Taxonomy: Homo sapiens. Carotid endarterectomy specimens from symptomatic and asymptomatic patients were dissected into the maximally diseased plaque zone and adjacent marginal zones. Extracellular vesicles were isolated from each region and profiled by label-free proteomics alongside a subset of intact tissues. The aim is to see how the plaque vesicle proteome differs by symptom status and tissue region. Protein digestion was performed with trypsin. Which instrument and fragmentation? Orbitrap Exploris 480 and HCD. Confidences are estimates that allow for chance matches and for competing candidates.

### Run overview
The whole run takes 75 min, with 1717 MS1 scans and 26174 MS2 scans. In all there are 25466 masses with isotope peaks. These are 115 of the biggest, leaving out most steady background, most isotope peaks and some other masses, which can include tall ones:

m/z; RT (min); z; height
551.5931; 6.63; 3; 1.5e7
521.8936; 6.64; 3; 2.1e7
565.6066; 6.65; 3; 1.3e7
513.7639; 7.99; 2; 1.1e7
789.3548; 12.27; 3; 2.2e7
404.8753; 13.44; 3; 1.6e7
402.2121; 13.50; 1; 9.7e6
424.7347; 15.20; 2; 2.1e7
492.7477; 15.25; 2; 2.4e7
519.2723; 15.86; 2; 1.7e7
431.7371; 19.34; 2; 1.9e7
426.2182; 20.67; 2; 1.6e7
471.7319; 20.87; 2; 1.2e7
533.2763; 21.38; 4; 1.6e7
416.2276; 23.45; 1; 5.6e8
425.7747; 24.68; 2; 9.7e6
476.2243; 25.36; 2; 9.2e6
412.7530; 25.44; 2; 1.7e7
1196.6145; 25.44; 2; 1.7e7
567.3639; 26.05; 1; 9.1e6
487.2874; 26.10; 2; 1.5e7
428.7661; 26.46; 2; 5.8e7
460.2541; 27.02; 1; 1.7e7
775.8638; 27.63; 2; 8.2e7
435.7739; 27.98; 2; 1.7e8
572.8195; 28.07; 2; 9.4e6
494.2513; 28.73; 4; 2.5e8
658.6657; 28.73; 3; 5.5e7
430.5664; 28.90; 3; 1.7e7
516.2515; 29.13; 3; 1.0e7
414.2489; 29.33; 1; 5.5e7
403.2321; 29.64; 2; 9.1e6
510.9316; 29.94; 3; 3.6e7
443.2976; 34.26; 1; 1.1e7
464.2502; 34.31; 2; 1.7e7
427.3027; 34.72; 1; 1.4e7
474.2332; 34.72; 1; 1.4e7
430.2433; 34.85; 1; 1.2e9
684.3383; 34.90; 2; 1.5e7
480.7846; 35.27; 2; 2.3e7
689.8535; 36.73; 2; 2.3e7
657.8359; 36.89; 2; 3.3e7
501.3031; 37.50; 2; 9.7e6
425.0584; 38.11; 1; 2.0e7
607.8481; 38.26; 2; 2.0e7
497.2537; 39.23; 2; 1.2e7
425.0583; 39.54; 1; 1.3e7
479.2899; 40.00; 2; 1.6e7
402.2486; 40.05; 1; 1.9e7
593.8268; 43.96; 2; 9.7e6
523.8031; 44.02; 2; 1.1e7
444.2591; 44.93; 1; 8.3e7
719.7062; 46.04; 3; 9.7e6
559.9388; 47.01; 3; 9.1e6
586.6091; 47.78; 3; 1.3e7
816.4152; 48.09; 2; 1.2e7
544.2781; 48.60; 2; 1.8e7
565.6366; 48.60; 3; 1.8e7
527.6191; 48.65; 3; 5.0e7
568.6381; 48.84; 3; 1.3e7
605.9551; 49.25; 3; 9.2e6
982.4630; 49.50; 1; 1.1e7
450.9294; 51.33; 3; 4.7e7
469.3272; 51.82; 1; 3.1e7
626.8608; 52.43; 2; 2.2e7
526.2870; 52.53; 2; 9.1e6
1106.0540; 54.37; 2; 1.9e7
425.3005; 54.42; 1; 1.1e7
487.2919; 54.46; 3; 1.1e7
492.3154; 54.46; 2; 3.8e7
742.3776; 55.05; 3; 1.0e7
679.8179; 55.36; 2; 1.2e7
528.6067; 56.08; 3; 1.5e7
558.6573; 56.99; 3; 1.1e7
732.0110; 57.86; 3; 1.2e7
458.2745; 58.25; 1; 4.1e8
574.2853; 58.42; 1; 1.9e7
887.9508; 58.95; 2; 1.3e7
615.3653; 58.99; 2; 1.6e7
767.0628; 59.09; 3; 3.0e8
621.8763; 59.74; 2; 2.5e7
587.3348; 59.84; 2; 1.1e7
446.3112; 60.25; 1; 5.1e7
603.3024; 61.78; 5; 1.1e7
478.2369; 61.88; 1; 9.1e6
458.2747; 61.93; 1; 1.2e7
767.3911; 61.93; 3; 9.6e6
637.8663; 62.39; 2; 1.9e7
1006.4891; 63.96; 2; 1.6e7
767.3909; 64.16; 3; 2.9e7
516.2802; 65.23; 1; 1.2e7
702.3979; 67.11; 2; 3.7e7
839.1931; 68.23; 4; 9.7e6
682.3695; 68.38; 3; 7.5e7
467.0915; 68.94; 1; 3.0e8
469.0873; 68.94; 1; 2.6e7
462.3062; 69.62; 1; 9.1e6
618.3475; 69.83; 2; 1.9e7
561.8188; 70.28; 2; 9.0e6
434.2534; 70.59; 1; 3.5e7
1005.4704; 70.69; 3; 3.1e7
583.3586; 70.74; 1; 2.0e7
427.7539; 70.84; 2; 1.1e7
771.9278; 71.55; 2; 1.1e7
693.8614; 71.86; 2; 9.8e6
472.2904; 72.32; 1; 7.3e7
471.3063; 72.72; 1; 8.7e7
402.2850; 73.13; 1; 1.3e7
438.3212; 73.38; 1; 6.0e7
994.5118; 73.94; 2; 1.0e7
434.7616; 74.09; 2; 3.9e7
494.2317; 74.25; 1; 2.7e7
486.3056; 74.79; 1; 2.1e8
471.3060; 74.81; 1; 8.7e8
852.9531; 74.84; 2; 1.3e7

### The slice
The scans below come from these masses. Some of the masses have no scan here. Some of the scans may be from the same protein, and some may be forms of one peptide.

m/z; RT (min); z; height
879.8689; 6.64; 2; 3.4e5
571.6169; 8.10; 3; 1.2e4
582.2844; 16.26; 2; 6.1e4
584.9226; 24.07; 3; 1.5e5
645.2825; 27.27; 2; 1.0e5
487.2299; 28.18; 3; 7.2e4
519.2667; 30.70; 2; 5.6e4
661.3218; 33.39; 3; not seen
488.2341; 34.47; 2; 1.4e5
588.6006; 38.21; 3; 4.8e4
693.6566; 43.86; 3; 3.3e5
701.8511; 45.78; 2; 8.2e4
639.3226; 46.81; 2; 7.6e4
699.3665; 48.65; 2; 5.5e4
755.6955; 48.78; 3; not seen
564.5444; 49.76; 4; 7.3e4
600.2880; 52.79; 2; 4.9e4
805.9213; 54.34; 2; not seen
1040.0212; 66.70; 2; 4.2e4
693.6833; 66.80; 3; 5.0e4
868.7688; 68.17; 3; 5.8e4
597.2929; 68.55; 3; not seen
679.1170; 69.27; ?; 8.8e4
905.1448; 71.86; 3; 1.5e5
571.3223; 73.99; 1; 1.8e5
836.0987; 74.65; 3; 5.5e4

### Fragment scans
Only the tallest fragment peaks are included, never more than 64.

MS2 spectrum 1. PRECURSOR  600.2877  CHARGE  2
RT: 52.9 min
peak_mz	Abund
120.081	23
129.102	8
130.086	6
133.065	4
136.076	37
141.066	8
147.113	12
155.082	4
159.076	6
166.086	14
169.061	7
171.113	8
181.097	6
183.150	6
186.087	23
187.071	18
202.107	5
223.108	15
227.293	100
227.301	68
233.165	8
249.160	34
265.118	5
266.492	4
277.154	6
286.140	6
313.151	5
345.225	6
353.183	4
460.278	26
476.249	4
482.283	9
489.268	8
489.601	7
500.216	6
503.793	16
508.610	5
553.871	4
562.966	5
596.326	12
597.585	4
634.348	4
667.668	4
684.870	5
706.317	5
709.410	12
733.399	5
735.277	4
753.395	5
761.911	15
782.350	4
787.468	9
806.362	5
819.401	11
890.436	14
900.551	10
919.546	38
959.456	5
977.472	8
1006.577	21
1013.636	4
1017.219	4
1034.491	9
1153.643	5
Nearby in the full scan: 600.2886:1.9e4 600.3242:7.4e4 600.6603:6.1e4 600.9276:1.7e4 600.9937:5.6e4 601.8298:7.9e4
What it could be:
#1 GRTFDEIASGF, 85%
#2 something unlisted, 15%
Protein: Solute carrier family 2, facilitated glucose transporter member 1 (SLC2A1, P11166)
Peak assignments:
120.081 immonium F
166.086 y1
223.108 y2
476.249 y5-H2O
706.317 b6
819.401 b7
890.436 b8
959.456 b9-H2O
977.472 b9
1034.491 b10

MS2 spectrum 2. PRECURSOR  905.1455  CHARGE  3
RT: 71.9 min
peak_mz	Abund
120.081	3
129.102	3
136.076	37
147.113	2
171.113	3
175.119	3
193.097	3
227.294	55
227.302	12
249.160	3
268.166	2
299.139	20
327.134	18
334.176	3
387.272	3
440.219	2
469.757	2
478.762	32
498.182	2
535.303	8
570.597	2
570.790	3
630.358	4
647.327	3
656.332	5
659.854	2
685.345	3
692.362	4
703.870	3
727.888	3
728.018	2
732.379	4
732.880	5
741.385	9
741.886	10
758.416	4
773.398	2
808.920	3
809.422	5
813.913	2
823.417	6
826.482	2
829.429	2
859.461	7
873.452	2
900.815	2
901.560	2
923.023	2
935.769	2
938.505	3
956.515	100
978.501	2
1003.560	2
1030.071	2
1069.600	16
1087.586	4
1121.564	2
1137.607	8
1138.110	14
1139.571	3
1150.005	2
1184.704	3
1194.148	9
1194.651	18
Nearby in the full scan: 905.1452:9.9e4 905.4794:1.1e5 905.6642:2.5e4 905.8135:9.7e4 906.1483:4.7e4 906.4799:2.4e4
What it could be:
#1 YYLTDVDRIATLGYLPTQQDVLR, 99%
Protein: Guanine nucleotide-binding protein subunit alpha-11 (GNA11, P29992)
Peak assignments:
136.076 immonium Y
171.113 internal-LG
175.119 y1
299.139 a2
327.134 b2
334.176 internal-LGY
387.272 y3
440.219 b3
469.757 y8-H2O(2+)
478.762 y8(2+)
535.303 y9(2+)
630.358 y5
647.327 b11-H2O(2+)
656.332 b11(2+)
703.870 b12-H2O(2+)
732.379 b13-H2O(2+)
732.880 b13-H2O(2+) 13C
741.385 b13(2+)
741.886 b13(2+) 13C
758.416 y6
813.913 b14-H2O(2+)
859.461 y7
938.505 y8-H2O
956.515 y8
978.501 b17(2+)
1069.600 y9
1121.564 b9-H2O
1137.607 y20(2+)
1138.110 y20(2+) 13C
1139.571 b9
1194.148 y21(2+)
1194.651 y21(2+) 13C

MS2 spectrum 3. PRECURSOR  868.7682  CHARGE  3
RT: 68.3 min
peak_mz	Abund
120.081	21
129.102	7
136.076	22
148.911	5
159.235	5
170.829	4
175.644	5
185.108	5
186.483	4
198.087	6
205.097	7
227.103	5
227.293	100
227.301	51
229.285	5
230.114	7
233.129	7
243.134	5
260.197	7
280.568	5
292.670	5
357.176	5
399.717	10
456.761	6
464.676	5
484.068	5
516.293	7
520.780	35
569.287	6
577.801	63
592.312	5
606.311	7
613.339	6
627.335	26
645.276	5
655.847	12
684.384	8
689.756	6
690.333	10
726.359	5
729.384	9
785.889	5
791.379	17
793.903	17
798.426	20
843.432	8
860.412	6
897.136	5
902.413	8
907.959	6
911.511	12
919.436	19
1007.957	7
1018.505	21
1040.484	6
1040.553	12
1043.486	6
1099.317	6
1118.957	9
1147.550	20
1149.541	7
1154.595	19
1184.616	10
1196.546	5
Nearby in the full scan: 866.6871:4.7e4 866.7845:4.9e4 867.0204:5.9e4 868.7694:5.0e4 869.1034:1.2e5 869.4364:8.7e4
What it could be:
#1 PYRVPANLENVGFEVQTAEDDLK, 99%
Protein: Complement component C6 (C6, P13671)
Peak assignments:
120.081 immonium F
129.102 y1-H2O
136.076 immonium Y
205.097 internal-GF
230.114 internal-QT
233.129 a2
243.134 internal-LE
260.197 y2
357.176 internal-NLE
399.717 b7(2+)
516.293 b4
520.780 b9(2+)
569.287 b10-NH3(2+)
577.801 b10(2+)
627.335 b11(2+)
655.847 b12(2+)
684.384 b6
690.333 y6
729.384 b13(2+)
791.379 y7
793.903 b14(2+)
798.426 b7
843.432 b15(2+)
902.413 y8-NH3
911.511 b8
919.436 y8
1018.505 y9
1040.553 b9
1147.550 y10
1154.595 b10

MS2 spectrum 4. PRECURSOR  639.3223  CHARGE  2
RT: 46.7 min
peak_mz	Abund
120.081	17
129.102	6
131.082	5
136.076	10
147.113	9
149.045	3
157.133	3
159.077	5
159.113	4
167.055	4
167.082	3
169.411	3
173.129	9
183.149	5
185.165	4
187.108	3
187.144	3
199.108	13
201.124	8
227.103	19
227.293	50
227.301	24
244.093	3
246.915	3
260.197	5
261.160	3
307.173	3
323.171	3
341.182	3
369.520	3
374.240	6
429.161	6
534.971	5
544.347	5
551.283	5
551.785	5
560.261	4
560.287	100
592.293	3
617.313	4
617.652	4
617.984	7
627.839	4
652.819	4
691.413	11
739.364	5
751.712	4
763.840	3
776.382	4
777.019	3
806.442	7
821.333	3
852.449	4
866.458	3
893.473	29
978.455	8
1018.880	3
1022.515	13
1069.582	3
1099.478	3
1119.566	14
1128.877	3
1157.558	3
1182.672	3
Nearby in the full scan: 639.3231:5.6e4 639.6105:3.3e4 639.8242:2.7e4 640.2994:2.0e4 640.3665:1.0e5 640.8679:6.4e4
What it could be:
#1 ASPESDFGINLK, 99%
Protein: Neuroblast differentiation-associated protein AHNAK (AHNAK, Q09666)
Peak assignments:
120.081 immonium F
129.102 y1-H2O
131.082 a2
147.113 y1
159.077 b2
199.108 internal-PE-CO
227.103 internal-PE
260.197 y2
374.240 y3
429.161 internal-PESD
544.347 y5
551.283 y10-H2O(2+)
551.785 y10-H2O(2+) 13C
560.287 y10(2+)
691.413 y6
806.442 y7
893.473 y8
1022.515 y9
1119.566 y10

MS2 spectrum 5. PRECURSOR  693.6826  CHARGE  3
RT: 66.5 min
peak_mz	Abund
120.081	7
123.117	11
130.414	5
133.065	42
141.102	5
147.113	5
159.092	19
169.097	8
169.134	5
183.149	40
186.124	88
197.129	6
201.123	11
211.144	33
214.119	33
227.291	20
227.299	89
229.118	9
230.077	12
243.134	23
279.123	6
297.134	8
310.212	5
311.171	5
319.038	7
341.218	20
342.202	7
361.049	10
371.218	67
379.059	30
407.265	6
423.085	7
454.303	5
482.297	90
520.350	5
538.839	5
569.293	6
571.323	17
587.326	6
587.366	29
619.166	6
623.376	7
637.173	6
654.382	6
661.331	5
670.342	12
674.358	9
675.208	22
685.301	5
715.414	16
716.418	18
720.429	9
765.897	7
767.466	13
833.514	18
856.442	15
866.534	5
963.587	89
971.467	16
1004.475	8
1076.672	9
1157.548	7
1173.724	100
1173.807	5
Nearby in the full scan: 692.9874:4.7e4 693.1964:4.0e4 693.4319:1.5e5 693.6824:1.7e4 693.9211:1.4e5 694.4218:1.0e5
What it could be:
#1 DLLVTGAYEISDQSGGAGGLR, 90%
Protein: Transmembrane emp24 domain-containing protein 10 (TMED10, P49755)
Peak assignments:
201.123 a2
229.118 b2
342.202 b3
587.326 y7
674.358 y8
1004.475 y11
Looks chimeric with: NVPLPVIAELPPK (2+), giving y1 147.113, b2 214.119, b3 311.171, y3 341.218, y4 454.303, y6 654.382, y7 767.466, y8 866.534, y9 963.587, y10 1076.672, y11 1173.724

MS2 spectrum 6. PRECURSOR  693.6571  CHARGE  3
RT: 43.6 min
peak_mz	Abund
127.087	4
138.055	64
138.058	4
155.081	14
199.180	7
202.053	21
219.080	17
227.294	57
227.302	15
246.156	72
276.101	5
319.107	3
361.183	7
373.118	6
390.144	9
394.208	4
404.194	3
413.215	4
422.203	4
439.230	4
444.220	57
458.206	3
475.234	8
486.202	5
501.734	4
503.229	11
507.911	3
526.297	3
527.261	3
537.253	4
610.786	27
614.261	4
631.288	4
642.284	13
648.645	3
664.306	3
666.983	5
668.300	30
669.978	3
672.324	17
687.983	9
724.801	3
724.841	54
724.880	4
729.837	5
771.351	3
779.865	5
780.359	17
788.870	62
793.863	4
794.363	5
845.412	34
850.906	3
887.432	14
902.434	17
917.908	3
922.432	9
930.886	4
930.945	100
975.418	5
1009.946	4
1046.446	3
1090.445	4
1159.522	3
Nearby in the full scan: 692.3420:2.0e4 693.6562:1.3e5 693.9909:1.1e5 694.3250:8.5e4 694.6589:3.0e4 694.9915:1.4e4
What it could be:
#1 AM[+15.9949]GNLQIDFADPSRADDAR, 99%
Protein: Guanine nucleotide-binding protein G(i) subunit alpha-2 (GNAI2, P04899)
Peak assignments:
155.081 b2-CH4SO
219.080 b2
246.156 y2
276.101 b3
319.107 internal-M[+15.9949]GN
361.183 y3
373.118 b4-NH3
390.144 b4
413.215 internal-GNLQ
439.230 b5-CH4SO
444.220 y8(2+)
475.234 a5
486.202 b5-NH3
501.734 y9(2+)
503.229 b5
537.253 y10(2+)
610.786 y11(2+)
614.261 b6-NH3
631.288 b6
642.284 internal-PSRADD
668.300 y12(2+)
669.978 y18(3+)
672.324 precursor-CH4SO(3+)
687.983 precursor-NH3(3+)
724.841 y13(2+)
779.865 y14-H2O(2+)
780.359 y14-NH3(2+)
788.870 y14(2+)
793.863 b15-NH3(2+)
794.363 b15-NH3(2+) 13C
845.412 y15(2+)
887.432 y8
902.434 y16(2+)
922.432 y17-NH3(2+)
930.945 y17(2+)

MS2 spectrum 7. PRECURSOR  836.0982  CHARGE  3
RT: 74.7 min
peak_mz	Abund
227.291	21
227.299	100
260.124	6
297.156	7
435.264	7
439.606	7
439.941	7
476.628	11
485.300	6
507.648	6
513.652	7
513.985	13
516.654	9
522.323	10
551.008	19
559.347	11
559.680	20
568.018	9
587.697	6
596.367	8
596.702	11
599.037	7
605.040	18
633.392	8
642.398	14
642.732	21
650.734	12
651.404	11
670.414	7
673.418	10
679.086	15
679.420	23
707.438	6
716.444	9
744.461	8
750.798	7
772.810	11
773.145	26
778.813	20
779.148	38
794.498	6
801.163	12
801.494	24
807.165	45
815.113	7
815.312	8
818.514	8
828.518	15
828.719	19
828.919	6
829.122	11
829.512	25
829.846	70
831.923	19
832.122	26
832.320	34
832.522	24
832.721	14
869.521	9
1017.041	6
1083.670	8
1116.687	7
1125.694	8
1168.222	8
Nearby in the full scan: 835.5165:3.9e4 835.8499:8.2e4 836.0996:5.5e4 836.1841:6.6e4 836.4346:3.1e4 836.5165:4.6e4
What it could be:
#1 SITLPDSTLGIM[+15.9949]SSMSPVKKPAET, 25%
#2 SITLPDSTLGIMSSM[+15.9949]SPVKKPAET, 20%
#3 something unlisted, 55%
The peaks do not settle the modification site.
Protein: Matrix-remodeling-associated protein 5 (MXRA5, Q9NR99), if the peptide is right
Peak assignments for the leading candidate:
435.264 y8(2+)
869.521 y8

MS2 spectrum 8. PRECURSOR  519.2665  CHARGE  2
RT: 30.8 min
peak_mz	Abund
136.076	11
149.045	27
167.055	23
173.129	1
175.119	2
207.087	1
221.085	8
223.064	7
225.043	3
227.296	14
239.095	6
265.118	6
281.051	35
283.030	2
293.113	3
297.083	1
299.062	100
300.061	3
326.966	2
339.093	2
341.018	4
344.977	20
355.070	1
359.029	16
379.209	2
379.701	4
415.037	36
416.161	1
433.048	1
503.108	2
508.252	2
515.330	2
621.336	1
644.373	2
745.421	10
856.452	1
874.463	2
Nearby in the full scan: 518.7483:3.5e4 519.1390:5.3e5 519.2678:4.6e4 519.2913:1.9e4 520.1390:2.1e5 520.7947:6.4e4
What it could be:
#1 YETELNLR, 90%
Protein: Keratin, type I cytoskeletal 14 (KRT14, P02533) (or a close relative)
Peak assignments:
136.076 immonium Y
175.119 y1
265.118 a2
293.113 b2
515.330 y4
644.373 y5
745.421 y6
856.452 y7-H2O
874.463 y7

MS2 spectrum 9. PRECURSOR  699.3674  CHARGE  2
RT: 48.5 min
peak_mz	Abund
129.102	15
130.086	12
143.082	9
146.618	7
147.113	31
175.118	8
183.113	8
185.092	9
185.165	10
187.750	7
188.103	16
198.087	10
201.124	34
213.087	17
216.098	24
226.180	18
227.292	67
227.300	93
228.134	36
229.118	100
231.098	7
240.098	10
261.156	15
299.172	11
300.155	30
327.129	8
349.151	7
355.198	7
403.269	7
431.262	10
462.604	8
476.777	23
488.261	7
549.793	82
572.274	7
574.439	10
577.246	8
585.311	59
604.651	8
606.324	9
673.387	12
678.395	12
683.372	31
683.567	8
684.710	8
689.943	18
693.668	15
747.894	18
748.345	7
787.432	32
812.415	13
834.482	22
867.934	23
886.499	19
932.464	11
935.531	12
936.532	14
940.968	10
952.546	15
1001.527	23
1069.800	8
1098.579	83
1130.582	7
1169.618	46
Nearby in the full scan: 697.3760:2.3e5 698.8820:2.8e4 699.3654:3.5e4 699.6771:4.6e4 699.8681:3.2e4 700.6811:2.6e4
What it could be:
#1 VEAPDVNLEGLGGK, 99%
Protein: Neuroblast differentiation-associated protein AHNAK (AHNAK, Q09666)
Peak assignments:
129.102 y1-H2O
130.086 y1-NH3
147.113 y1
185.092 internal-PD-CO
201.124 a2
213.087 internal-PD
228.134 internal-NL
229.118 b2
261.156 y3
300.155 b3
431.262 y5
549.793 y11(2+)
585.311 y12(2+)
673.387 y7
787.432 y8
886.499 y9
1001.527 y10
1098.579 y11
1169.618 y12

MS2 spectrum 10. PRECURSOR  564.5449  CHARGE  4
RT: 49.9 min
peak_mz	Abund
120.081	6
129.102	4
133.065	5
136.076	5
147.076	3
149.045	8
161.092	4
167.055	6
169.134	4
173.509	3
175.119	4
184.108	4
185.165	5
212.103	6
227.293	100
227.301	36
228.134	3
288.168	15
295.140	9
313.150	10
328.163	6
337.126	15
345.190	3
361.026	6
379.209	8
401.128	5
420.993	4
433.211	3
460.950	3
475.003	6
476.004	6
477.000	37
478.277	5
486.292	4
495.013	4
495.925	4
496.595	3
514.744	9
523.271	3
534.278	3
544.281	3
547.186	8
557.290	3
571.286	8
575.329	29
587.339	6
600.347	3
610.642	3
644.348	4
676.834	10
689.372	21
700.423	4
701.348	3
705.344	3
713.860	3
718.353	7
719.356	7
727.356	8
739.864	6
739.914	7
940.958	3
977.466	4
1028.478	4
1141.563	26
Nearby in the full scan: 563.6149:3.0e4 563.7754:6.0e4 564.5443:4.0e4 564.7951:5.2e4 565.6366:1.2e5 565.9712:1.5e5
What it could be:
#1 VIEDRDHYIPNTLNPVFGR, 99%
Protein: Myoferlin (MYOF, Q9NZM1)
Peak assignments:
120.081 immonium F
136.076 immonium Y
175.119 y1
185.165 a2
288.168 y5(2+)
295.140 internal-PNT-H2O
313.150 internal-PNT
345.190 y6(2+)
379.209 y3
433.211 b7(2+)
478.277 y4
514.744 b8(2+)
571.286 b9(2+)
575.329 y5
676.834 b11(2+)
689.372 y6
718.353 b12-H2O(2+)
727.356 b12(2+)
1028.478 b8
1141.563 b9

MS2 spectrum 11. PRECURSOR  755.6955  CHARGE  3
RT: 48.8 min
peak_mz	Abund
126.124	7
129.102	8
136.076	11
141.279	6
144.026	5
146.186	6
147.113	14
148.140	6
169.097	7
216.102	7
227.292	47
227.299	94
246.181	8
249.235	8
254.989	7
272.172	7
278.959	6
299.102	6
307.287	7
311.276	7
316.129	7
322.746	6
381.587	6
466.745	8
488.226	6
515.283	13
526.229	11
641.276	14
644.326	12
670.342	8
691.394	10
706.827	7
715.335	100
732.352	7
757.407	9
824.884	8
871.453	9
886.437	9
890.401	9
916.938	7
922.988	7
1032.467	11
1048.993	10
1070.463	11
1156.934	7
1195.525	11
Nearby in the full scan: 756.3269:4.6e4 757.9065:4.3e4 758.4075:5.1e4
What it could be:
#1 APSLDVHM[+15.9949]DSPDINIEGPDVK, 75%
#2 APSLDVHMDSP[+15.9949]DINIEGPDVK, 15%
The peaks do not settle the modification site.
Protein: Neuroblast differentiation-associated protein AHNAK (AHNAK, Q09666)
Peak assignments for the leading candidate:
129.102 y1-H2O
147.113 y1
169.097 b2
246.181 y2
515.283 y5
526.229 b10-H2O(2+)
641.276 b12(2+)
644.326 y6
757.407 y7
871.453 y8
1048.993 y19(2+)

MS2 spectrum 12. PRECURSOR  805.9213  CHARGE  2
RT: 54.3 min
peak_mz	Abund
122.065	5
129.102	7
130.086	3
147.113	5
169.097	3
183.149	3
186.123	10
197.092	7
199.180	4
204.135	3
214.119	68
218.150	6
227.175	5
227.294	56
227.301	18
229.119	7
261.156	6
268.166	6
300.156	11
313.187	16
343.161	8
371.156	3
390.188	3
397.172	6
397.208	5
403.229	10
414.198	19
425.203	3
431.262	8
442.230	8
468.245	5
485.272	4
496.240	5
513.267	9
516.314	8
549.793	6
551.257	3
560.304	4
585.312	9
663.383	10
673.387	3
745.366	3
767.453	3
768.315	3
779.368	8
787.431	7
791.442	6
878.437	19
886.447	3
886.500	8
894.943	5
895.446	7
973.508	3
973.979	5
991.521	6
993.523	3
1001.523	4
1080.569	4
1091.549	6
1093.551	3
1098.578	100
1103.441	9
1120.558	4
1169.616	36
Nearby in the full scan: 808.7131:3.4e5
Compared with scan 9, the neutral mass is about 213.11 Da heavier. The peaks in common include that scan's y7, y8, y9, y10, y11, y11(2+), y12 and y12(2+). Shifted by that mass: scan 9's b2 to 442.230 (b4 here), b3 to 513.267 (b5 here).
What it could be:
#1 VNVEAPDVNLEGLGGK, 99%
Protein: Neuroblast differentiation-associated protein AHNAK (AHNAK, Q09666)
Peak assignments:
129.102 y1-H2O
130.086 y1-NH3
147.113 y1
169.097 internal-AP
186.123 a2
197.092 b2-NH3
204.135 y2
214.119 b2
229.119 internal-VE
261.156 y3
300.156 internal-VEA
313.187 b3
343.161 internal-NVE
397.208 internal-VEAP
414.198 internal-NVEA
425.203 b4-NH3
431.262 y5
442.230 b4
485.272 a5
496.240 b5-NH3
513.267 b5
549.793 y11(2+)
560.304 y6
585.312 y12(2+)
673.387 y7
787.431 y8
886.500 y9
1001.523 y10
1080.569 y11-H2O
1098.578 y11
1169.616 y12

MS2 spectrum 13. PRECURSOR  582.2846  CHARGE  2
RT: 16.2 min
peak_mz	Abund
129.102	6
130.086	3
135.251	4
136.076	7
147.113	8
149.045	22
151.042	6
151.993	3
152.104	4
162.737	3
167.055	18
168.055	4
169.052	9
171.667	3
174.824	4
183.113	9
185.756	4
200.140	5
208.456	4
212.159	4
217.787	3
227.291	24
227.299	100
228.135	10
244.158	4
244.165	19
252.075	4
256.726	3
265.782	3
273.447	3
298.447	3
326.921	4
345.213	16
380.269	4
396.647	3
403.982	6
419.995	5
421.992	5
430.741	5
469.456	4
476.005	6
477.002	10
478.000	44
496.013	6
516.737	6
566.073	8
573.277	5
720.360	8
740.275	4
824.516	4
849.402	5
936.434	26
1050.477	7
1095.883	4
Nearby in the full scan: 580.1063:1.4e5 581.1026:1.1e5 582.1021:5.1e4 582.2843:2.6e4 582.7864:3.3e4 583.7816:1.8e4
What it could be:
#1 LNSEM[+15.9949]DITPK, 99%
Protein: Myoferlin (MYOF, Q9NZM1)
Peak assignments:
129.102 y1-H2O
130.086 y1-NH3
147.113 y1
200.140 a2
228.135 b2
244.165 y2
345.213 y3
516.737 y9-H2O(2+)
573.277 precursor-H2O(2+)
720.360 y6
849.402 y7
936.434 y8
1050.477 y9

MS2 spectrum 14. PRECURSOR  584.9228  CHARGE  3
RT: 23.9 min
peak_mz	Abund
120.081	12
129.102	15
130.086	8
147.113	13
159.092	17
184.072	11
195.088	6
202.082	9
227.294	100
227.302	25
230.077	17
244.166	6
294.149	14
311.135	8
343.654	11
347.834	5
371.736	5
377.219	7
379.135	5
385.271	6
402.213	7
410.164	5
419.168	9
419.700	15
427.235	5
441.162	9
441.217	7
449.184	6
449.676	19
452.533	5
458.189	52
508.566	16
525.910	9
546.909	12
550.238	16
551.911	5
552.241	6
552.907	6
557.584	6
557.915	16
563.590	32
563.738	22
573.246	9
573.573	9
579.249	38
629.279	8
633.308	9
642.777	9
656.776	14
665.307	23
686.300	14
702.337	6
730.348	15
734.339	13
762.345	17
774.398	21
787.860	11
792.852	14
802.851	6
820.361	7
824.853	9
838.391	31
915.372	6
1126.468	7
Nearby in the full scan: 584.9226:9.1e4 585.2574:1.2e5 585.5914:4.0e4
What it could be:
#1 NDGHYRGDPNWFM[+15.9949]K, 99%
Protein: Transgelin (TAGLN, Q01995)
Peak assignments:
120.081 immonium F
129.102 y1-H2O
130.086 y1-NH3
147.113 y1
159.092 immonium W
202.082 a2
230.077 b2
294.149 y2
377.219 y3-CH4SO
419.700 y6(2+)
441.217 y3
449.184 b8-H2O(2+)
449.676 b8-NH3(2+)
458.189 b8(2+)
508.566 y12(3+)
546.909 y13(3+)
563.590 precursor-CH4SO(3+)
563.738 b10(2+)
579.249 precursor-NH3(3+)
633.308 y10-CH4SO(2+)
656.776 b11(2+)
665.307 y10(2+)
730.348 y12-CH4SO(2+)
762.345 y12(2+)
774.398 y6-CH4SO
838.391 y6
915.372 b8
1126.468 b10

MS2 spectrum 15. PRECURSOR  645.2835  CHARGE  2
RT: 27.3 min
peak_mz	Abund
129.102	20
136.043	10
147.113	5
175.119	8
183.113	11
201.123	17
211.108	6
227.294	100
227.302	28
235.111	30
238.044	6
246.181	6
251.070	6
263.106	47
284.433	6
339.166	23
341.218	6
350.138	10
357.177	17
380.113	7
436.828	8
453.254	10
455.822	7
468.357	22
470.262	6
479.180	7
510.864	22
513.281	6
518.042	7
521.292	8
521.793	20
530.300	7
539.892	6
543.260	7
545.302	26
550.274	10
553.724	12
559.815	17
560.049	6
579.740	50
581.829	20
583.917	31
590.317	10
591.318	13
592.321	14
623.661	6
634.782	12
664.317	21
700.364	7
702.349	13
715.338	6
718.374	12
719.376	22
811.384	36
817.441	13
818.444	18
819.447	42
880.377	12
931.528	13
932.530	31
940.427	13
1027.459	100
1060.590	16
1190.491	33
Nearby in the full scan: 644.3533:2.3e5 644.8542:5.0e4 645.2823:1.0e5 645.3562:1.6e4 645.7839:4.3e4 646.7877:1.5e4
What it could be:
#1 FDSEYERMGR, 90%
Protein: Matrin-3 (MATR3, P43243)
Peak assignments:
175.119 y1
235.111 a2
263.106 b2
350.138 b3
479.180 b4
811.384 y6
940.427 y7
1027.459 y8

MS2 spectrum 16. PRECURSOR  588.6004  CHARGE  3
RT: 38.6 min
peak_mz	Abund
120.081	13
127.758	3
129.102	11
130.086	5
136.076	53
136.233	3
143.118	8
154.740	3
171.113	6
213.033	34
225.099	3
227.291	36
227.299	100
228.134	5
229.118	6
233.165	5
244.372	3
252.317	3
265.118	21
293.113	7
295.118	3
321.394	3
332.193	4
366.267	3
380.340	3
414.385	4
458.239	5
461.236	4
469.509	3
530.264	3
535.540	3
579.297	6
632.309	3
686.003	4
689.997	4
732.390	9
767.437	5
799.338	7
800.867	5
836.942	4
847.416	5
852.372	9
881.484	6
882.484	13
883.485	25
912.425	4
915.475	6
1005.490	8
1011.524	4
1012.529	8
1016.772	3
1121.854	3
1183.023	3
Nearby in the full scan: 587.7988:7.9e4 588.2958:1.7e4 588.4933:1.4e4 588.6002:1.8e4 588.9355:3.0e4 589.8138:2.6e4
What it could be:
#1 YGGRDYSLDEFEANK, 90%
Protein: Myoferlin (MYOF, Q9NZM1)
Peak assignments:
120.081 immonium F
129.102 y1-H2O
130.086 y1-NH3
136.076 immonium Y
332.193 y3
461.236 y4
799.338 b7
800.867 y14(2+)
852.372 y7
912.425 b8

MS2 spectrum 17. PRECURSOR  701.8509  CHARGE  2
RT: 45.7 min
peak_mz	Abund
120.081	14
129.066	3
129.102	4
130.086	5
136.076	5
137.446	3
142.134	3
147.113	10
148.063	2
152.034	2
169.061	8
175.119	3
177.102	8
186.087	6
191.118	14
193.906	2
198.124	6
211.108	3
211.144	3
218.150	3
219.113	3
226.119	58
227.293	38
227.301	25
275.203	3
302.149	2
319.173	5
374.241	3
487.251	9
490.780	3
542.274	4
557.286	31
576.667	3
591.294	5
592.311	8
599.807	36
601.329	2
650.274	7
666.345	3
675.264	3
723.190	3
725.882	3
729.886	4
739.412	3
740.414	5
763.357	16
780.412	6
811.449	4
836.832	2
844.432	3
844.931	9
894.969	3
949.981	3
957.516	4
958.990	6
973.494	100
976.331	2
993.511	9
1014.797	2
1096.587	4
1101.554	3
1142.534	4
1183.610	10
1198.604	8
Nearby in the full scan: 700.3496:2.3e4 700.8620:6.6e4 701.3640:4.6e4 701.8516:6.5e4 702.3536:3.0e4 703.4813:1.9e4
What it could be:
#1 GFPQPILSEDGSR, 99%
Protein: Myoferlin (MYOF, Q9NZM1)
Peak assignments:
120.081 immonium F
175.119 y1
177.102 a2
302.149 b3
319.173 y3
487.251 y9(2+)
542.274 y10-H2O(2+)
591.294 y11-NH3(2+)
599.807 y11(2+)
650.274 y6
763.357 y7
973.494 y9
1101.554 y10
1198.604 y11

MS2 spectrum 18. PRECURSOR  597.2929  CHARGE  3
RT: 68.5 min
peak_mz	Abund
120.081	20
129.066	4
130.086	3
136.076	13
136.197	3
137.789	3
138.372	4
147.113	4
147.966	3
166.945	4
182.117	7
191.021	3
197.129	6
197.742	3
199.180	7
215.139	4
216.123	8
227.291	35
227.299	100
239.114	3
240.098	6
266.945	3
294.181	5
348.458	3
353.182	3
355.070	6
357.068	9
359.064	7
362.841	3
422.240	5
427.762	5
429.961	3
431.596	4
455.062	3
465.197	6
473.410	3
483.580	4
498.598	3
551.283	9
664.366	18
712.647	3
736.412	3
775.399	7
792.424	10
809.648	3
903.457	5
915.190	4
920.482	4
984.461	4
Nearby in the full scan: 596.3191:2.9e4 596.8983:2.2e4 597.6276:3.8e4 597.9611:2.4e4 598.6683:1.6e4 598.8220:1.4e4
What it could be:
#1 FSTEYELQQLEQFK, 99%
Protein: Aminopeptidase N (ANPEP, P15144)
Peak assignments:
120.081 immonium F
130.086 y1-NH3
136.076 immonium Y
147.113 y1
294.181 y2
422.240 y3
465.197 b4
551.283 y4
664.366 y5
775.399 y6-NH3
792.424 y6
903.457 y7-NH3
920.482 y7

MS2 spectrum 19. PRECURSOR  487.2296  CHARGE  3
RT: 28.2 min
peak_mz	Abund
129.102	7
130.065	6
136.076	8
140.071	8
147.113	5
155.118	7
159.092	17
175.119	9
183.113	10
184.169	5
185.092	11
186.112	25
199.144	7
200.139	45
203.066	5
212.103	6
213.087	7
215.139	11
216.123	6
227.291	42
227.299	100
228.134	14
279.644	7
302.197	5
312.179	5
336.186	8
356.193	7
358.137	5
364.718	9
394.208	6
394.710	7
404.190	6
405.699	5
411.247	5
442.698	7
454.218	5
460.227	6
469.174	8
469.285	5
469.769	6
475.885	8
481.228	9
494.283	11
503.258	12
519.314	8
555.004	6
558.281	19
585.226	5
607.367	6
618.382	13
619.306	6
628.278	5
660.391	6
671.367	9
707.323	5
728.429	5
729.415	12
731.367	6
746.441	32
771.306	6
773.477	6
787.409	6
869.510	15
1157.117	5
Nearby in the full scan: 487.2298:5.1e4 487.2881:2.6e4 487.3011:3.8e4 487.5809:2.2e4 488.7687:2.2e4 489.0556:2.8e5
What it could be:
#1 QTSDGNWLM[+15.9949]VHR, 90%
Protein: Copine-3 (CPNE3, O75131)
Peak assignments:
159.092 immonium W
175.119 y1
212.103 b2-H2O
213.087 b2-NH3
279.644 y4(2+)
312.179 y2
336.186 y5(2+)
411.247 y3
481.228 precursor-H2O(3+)
494.283 y4-CH4SO
558.281 y4
585.226 b6-H2O
607.367 y5-CH4SO
671.367 y5
771.306 b7-H2O

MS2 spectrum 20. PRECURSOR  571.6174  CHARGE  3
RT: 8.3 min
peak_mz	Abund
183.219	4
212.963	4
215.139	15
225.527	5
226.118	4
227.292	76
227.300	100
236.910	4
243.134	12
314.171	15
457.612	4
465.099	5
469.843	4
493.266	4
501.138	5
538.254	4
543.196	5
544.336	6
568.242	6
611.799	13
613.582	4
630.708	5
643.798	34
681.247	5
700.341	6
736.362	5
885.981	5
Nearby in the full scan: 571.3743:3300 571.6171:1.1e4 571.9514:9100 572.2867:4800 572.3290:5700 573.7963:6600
What it could be:
#1 LEAIPNSGM[+15.9949]DHTQRK, 90%
Protein: Choline transporter-like protein 1 (SLC44A1, Q8WWI5)
Peak assignments:
215.139 a2
243.134 b2
314.171 b3
538.254 y9(2+)
611.799 y11-CH4SO(2+)
643.798 y11(2+)
700.341 y12(2+)

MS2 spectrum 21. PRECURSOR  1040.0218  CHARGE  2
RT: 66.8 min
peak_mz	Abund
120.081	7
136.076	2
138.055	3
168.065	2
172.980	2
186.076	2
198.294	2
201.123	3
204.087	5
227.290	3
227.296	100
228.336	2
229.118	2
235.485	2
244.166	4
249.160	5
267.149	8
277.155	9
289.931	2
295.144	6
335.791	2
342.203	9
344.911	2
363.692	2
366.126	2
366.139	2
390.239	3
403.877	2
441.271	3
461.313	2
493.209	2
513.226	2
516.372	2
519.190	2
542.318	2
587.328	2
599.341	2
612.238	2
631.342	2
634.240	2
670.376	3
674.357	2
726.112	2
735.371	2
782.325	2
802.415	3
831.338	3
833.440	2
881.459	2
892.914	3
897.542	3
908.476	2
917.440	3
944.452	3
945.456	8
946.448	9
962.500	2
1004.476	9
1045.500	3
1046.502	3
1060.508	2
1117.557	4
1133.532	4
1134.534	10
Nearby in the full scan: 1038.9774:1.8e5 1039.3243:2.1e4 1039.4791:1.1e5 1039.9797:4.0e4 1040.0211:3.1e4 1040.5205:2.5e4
Same neutral mass as scan 5, in a different charge state and at about the same time. Shared peaks include scan 5's b2, b3, y7, y8 and y11.
What it could be:
#1 DLLVTGAYEISDQSGGAGGLR, 99%
Protein: Transmembrane emp24 domain-containing protein 10 (TMED10, P49755)
Peak assignments:
136.076 immonium Y
201.123 a2
229.118 b2
342.203 b3
441.271 b4
542.318 b5
587.328 y7
599.341 b6
670.376 b7
674.357 y8
802.415 y9
833.440 b8
917.440 y10
1004.476 y11
1117.557 y12

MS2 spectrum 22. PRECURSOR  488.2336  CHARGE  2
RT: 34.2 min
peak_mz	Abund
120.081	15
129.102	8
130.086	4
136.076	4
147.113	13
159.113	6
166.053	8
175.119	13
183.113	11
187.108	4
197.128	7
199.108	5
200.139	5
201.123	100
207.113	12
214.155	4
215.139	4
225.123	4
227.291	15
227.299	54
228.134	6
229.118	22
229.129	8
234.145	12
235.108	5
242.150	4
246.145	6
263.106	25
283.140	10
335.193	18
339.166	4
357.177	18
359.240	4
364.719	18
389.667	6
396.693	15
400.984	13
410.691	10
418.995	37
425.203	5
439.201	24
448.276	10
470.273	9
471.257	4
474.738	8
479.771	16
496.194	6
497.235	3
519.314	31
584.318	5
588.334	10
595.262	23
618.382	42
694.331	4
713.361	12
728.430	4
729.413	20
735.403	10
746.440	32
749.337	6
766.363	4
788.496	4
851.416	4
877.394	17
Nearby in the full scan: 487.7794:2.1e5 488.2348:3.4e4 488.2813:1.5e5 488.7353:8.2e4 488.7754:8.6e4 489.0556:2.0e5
What it could be:
#1 SFVHLEPM[+15.9949], 50%
#2 something unlisted, 50%
Protein: Alpha-2-macroglobulin (A2M, P01023), if the peptide is right
Peak assignments:
120.081 immonium F
166.053 y1
199.108 y2-CH4SO
207.113 a2
235.108 b2
263.106 y2
584.318 b5
713.361 b6

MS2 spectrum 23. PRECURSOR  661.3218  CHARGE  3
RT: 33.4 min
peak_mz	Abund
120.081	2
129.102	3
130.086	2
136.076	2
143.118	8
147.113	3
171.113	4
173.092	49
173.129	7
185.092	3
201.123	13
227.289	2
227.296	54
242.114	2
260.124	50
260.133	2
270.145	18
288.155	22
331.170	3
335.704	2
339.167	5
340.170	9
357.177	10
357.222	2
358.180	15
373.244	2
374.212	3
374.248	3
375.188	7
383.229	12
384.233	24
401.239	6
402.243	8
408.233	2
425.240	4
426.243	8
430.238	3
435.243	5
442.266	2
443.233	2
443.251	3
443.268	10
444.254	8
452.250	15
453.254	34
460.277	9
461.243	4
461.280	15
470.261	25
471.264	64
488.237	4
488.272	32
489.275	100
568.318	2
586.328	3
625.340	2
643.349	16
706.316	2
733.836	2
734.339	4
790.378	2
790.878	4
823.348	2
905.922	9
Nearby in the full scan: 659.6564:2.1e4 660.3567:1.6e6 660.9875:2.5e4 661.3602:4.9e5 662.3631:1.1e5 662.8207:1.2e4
What it could be: unidentified

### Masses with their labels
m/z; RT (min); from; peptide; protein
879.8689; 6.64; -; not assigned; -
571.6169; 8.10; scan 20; LEAIPNSGM[+15.9949]DHTQRK; SLC44A1
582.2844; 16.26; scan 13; LNSEM[+15.9949]DITPK; MYOF
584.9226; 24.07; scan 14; NDGHYRGDPNWFM[+15.9949]K; TAGLN
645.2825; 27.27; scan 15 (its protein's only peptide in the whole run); FDSEYERMGR; MATR3 (rests on one peptide)
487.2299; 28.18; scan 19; QTSDGNWLM[+15.9949]VHR; CPNE3
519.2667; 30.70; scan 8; YETELNLR; KRT14 (or a close relative)
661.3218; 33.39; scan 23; not assigned; -
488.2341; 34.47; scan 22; SFVHLEPM[+15.9949] (only a guess); A2M, if the peptide is right
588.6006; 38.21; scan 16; YGGRDYSLDEFEANK; MYOF
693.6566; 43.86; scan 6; AM[+15.9949]GNLQIDFADPSRADDAR; GNAI2
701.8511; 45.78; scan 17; GFPQPILSEDGSR; MYOF
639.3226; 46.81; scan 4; ASPESDFGINLK; AHNAK
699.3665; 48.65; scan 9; VEAPDVNLEGLGGK; AHNAK
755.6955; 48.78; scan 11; APSLDVHM[+15.9949]DSPDINIEGPDVK (site uncertain); AHNAK
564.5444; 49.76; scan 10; VIEDRDHYIPNTLNPVFGR; MYOF
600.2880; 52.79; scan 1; GRTFDEIASGF; SLC2A1
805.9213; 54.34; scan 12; VNVEAPDVNLEGLGGK; AHNAK
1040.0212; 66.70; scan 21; DLLVTGAYEISDQSGGAGGLR; TMED10
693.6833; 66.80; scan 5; DLLVTGAYEISDQSGGAGGLR; TMED10
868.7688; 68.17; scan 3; PYRVPANLENVGFEVQTAEDDLK; C6
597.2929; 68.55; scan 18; FSTEYELQQLEQFK; ANPEP
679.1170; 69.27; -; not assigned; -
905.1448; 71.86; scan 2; YYLTDVDRIATLGYLPTQQDVLR; GNA11
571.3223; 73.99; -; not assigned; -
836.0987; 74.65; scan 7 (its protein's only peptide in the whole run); SITLPDSTLGIM[+15.9949]SSMSPVKKPAET (only a guess); MXRA5, if the peptide is right (rests on one peptide)

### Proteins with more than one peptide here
- Scans 4, 9, 11 and 12: 4 peptides of Neuroblast differentiation-associated protein AHNAK (AHNAK, Q09666). These scans cover residues 664-679, 4951-4971 and 5551-5562 of its 5890 residues.
- Scans 10, 13, 16 and 17: 4 peptides of Myoferlin (MYOF, Q9NZM1). These scans cover residues 1238-1247, 1586-1604, 1685-1697 and 1700-1714 of its 2061 residues.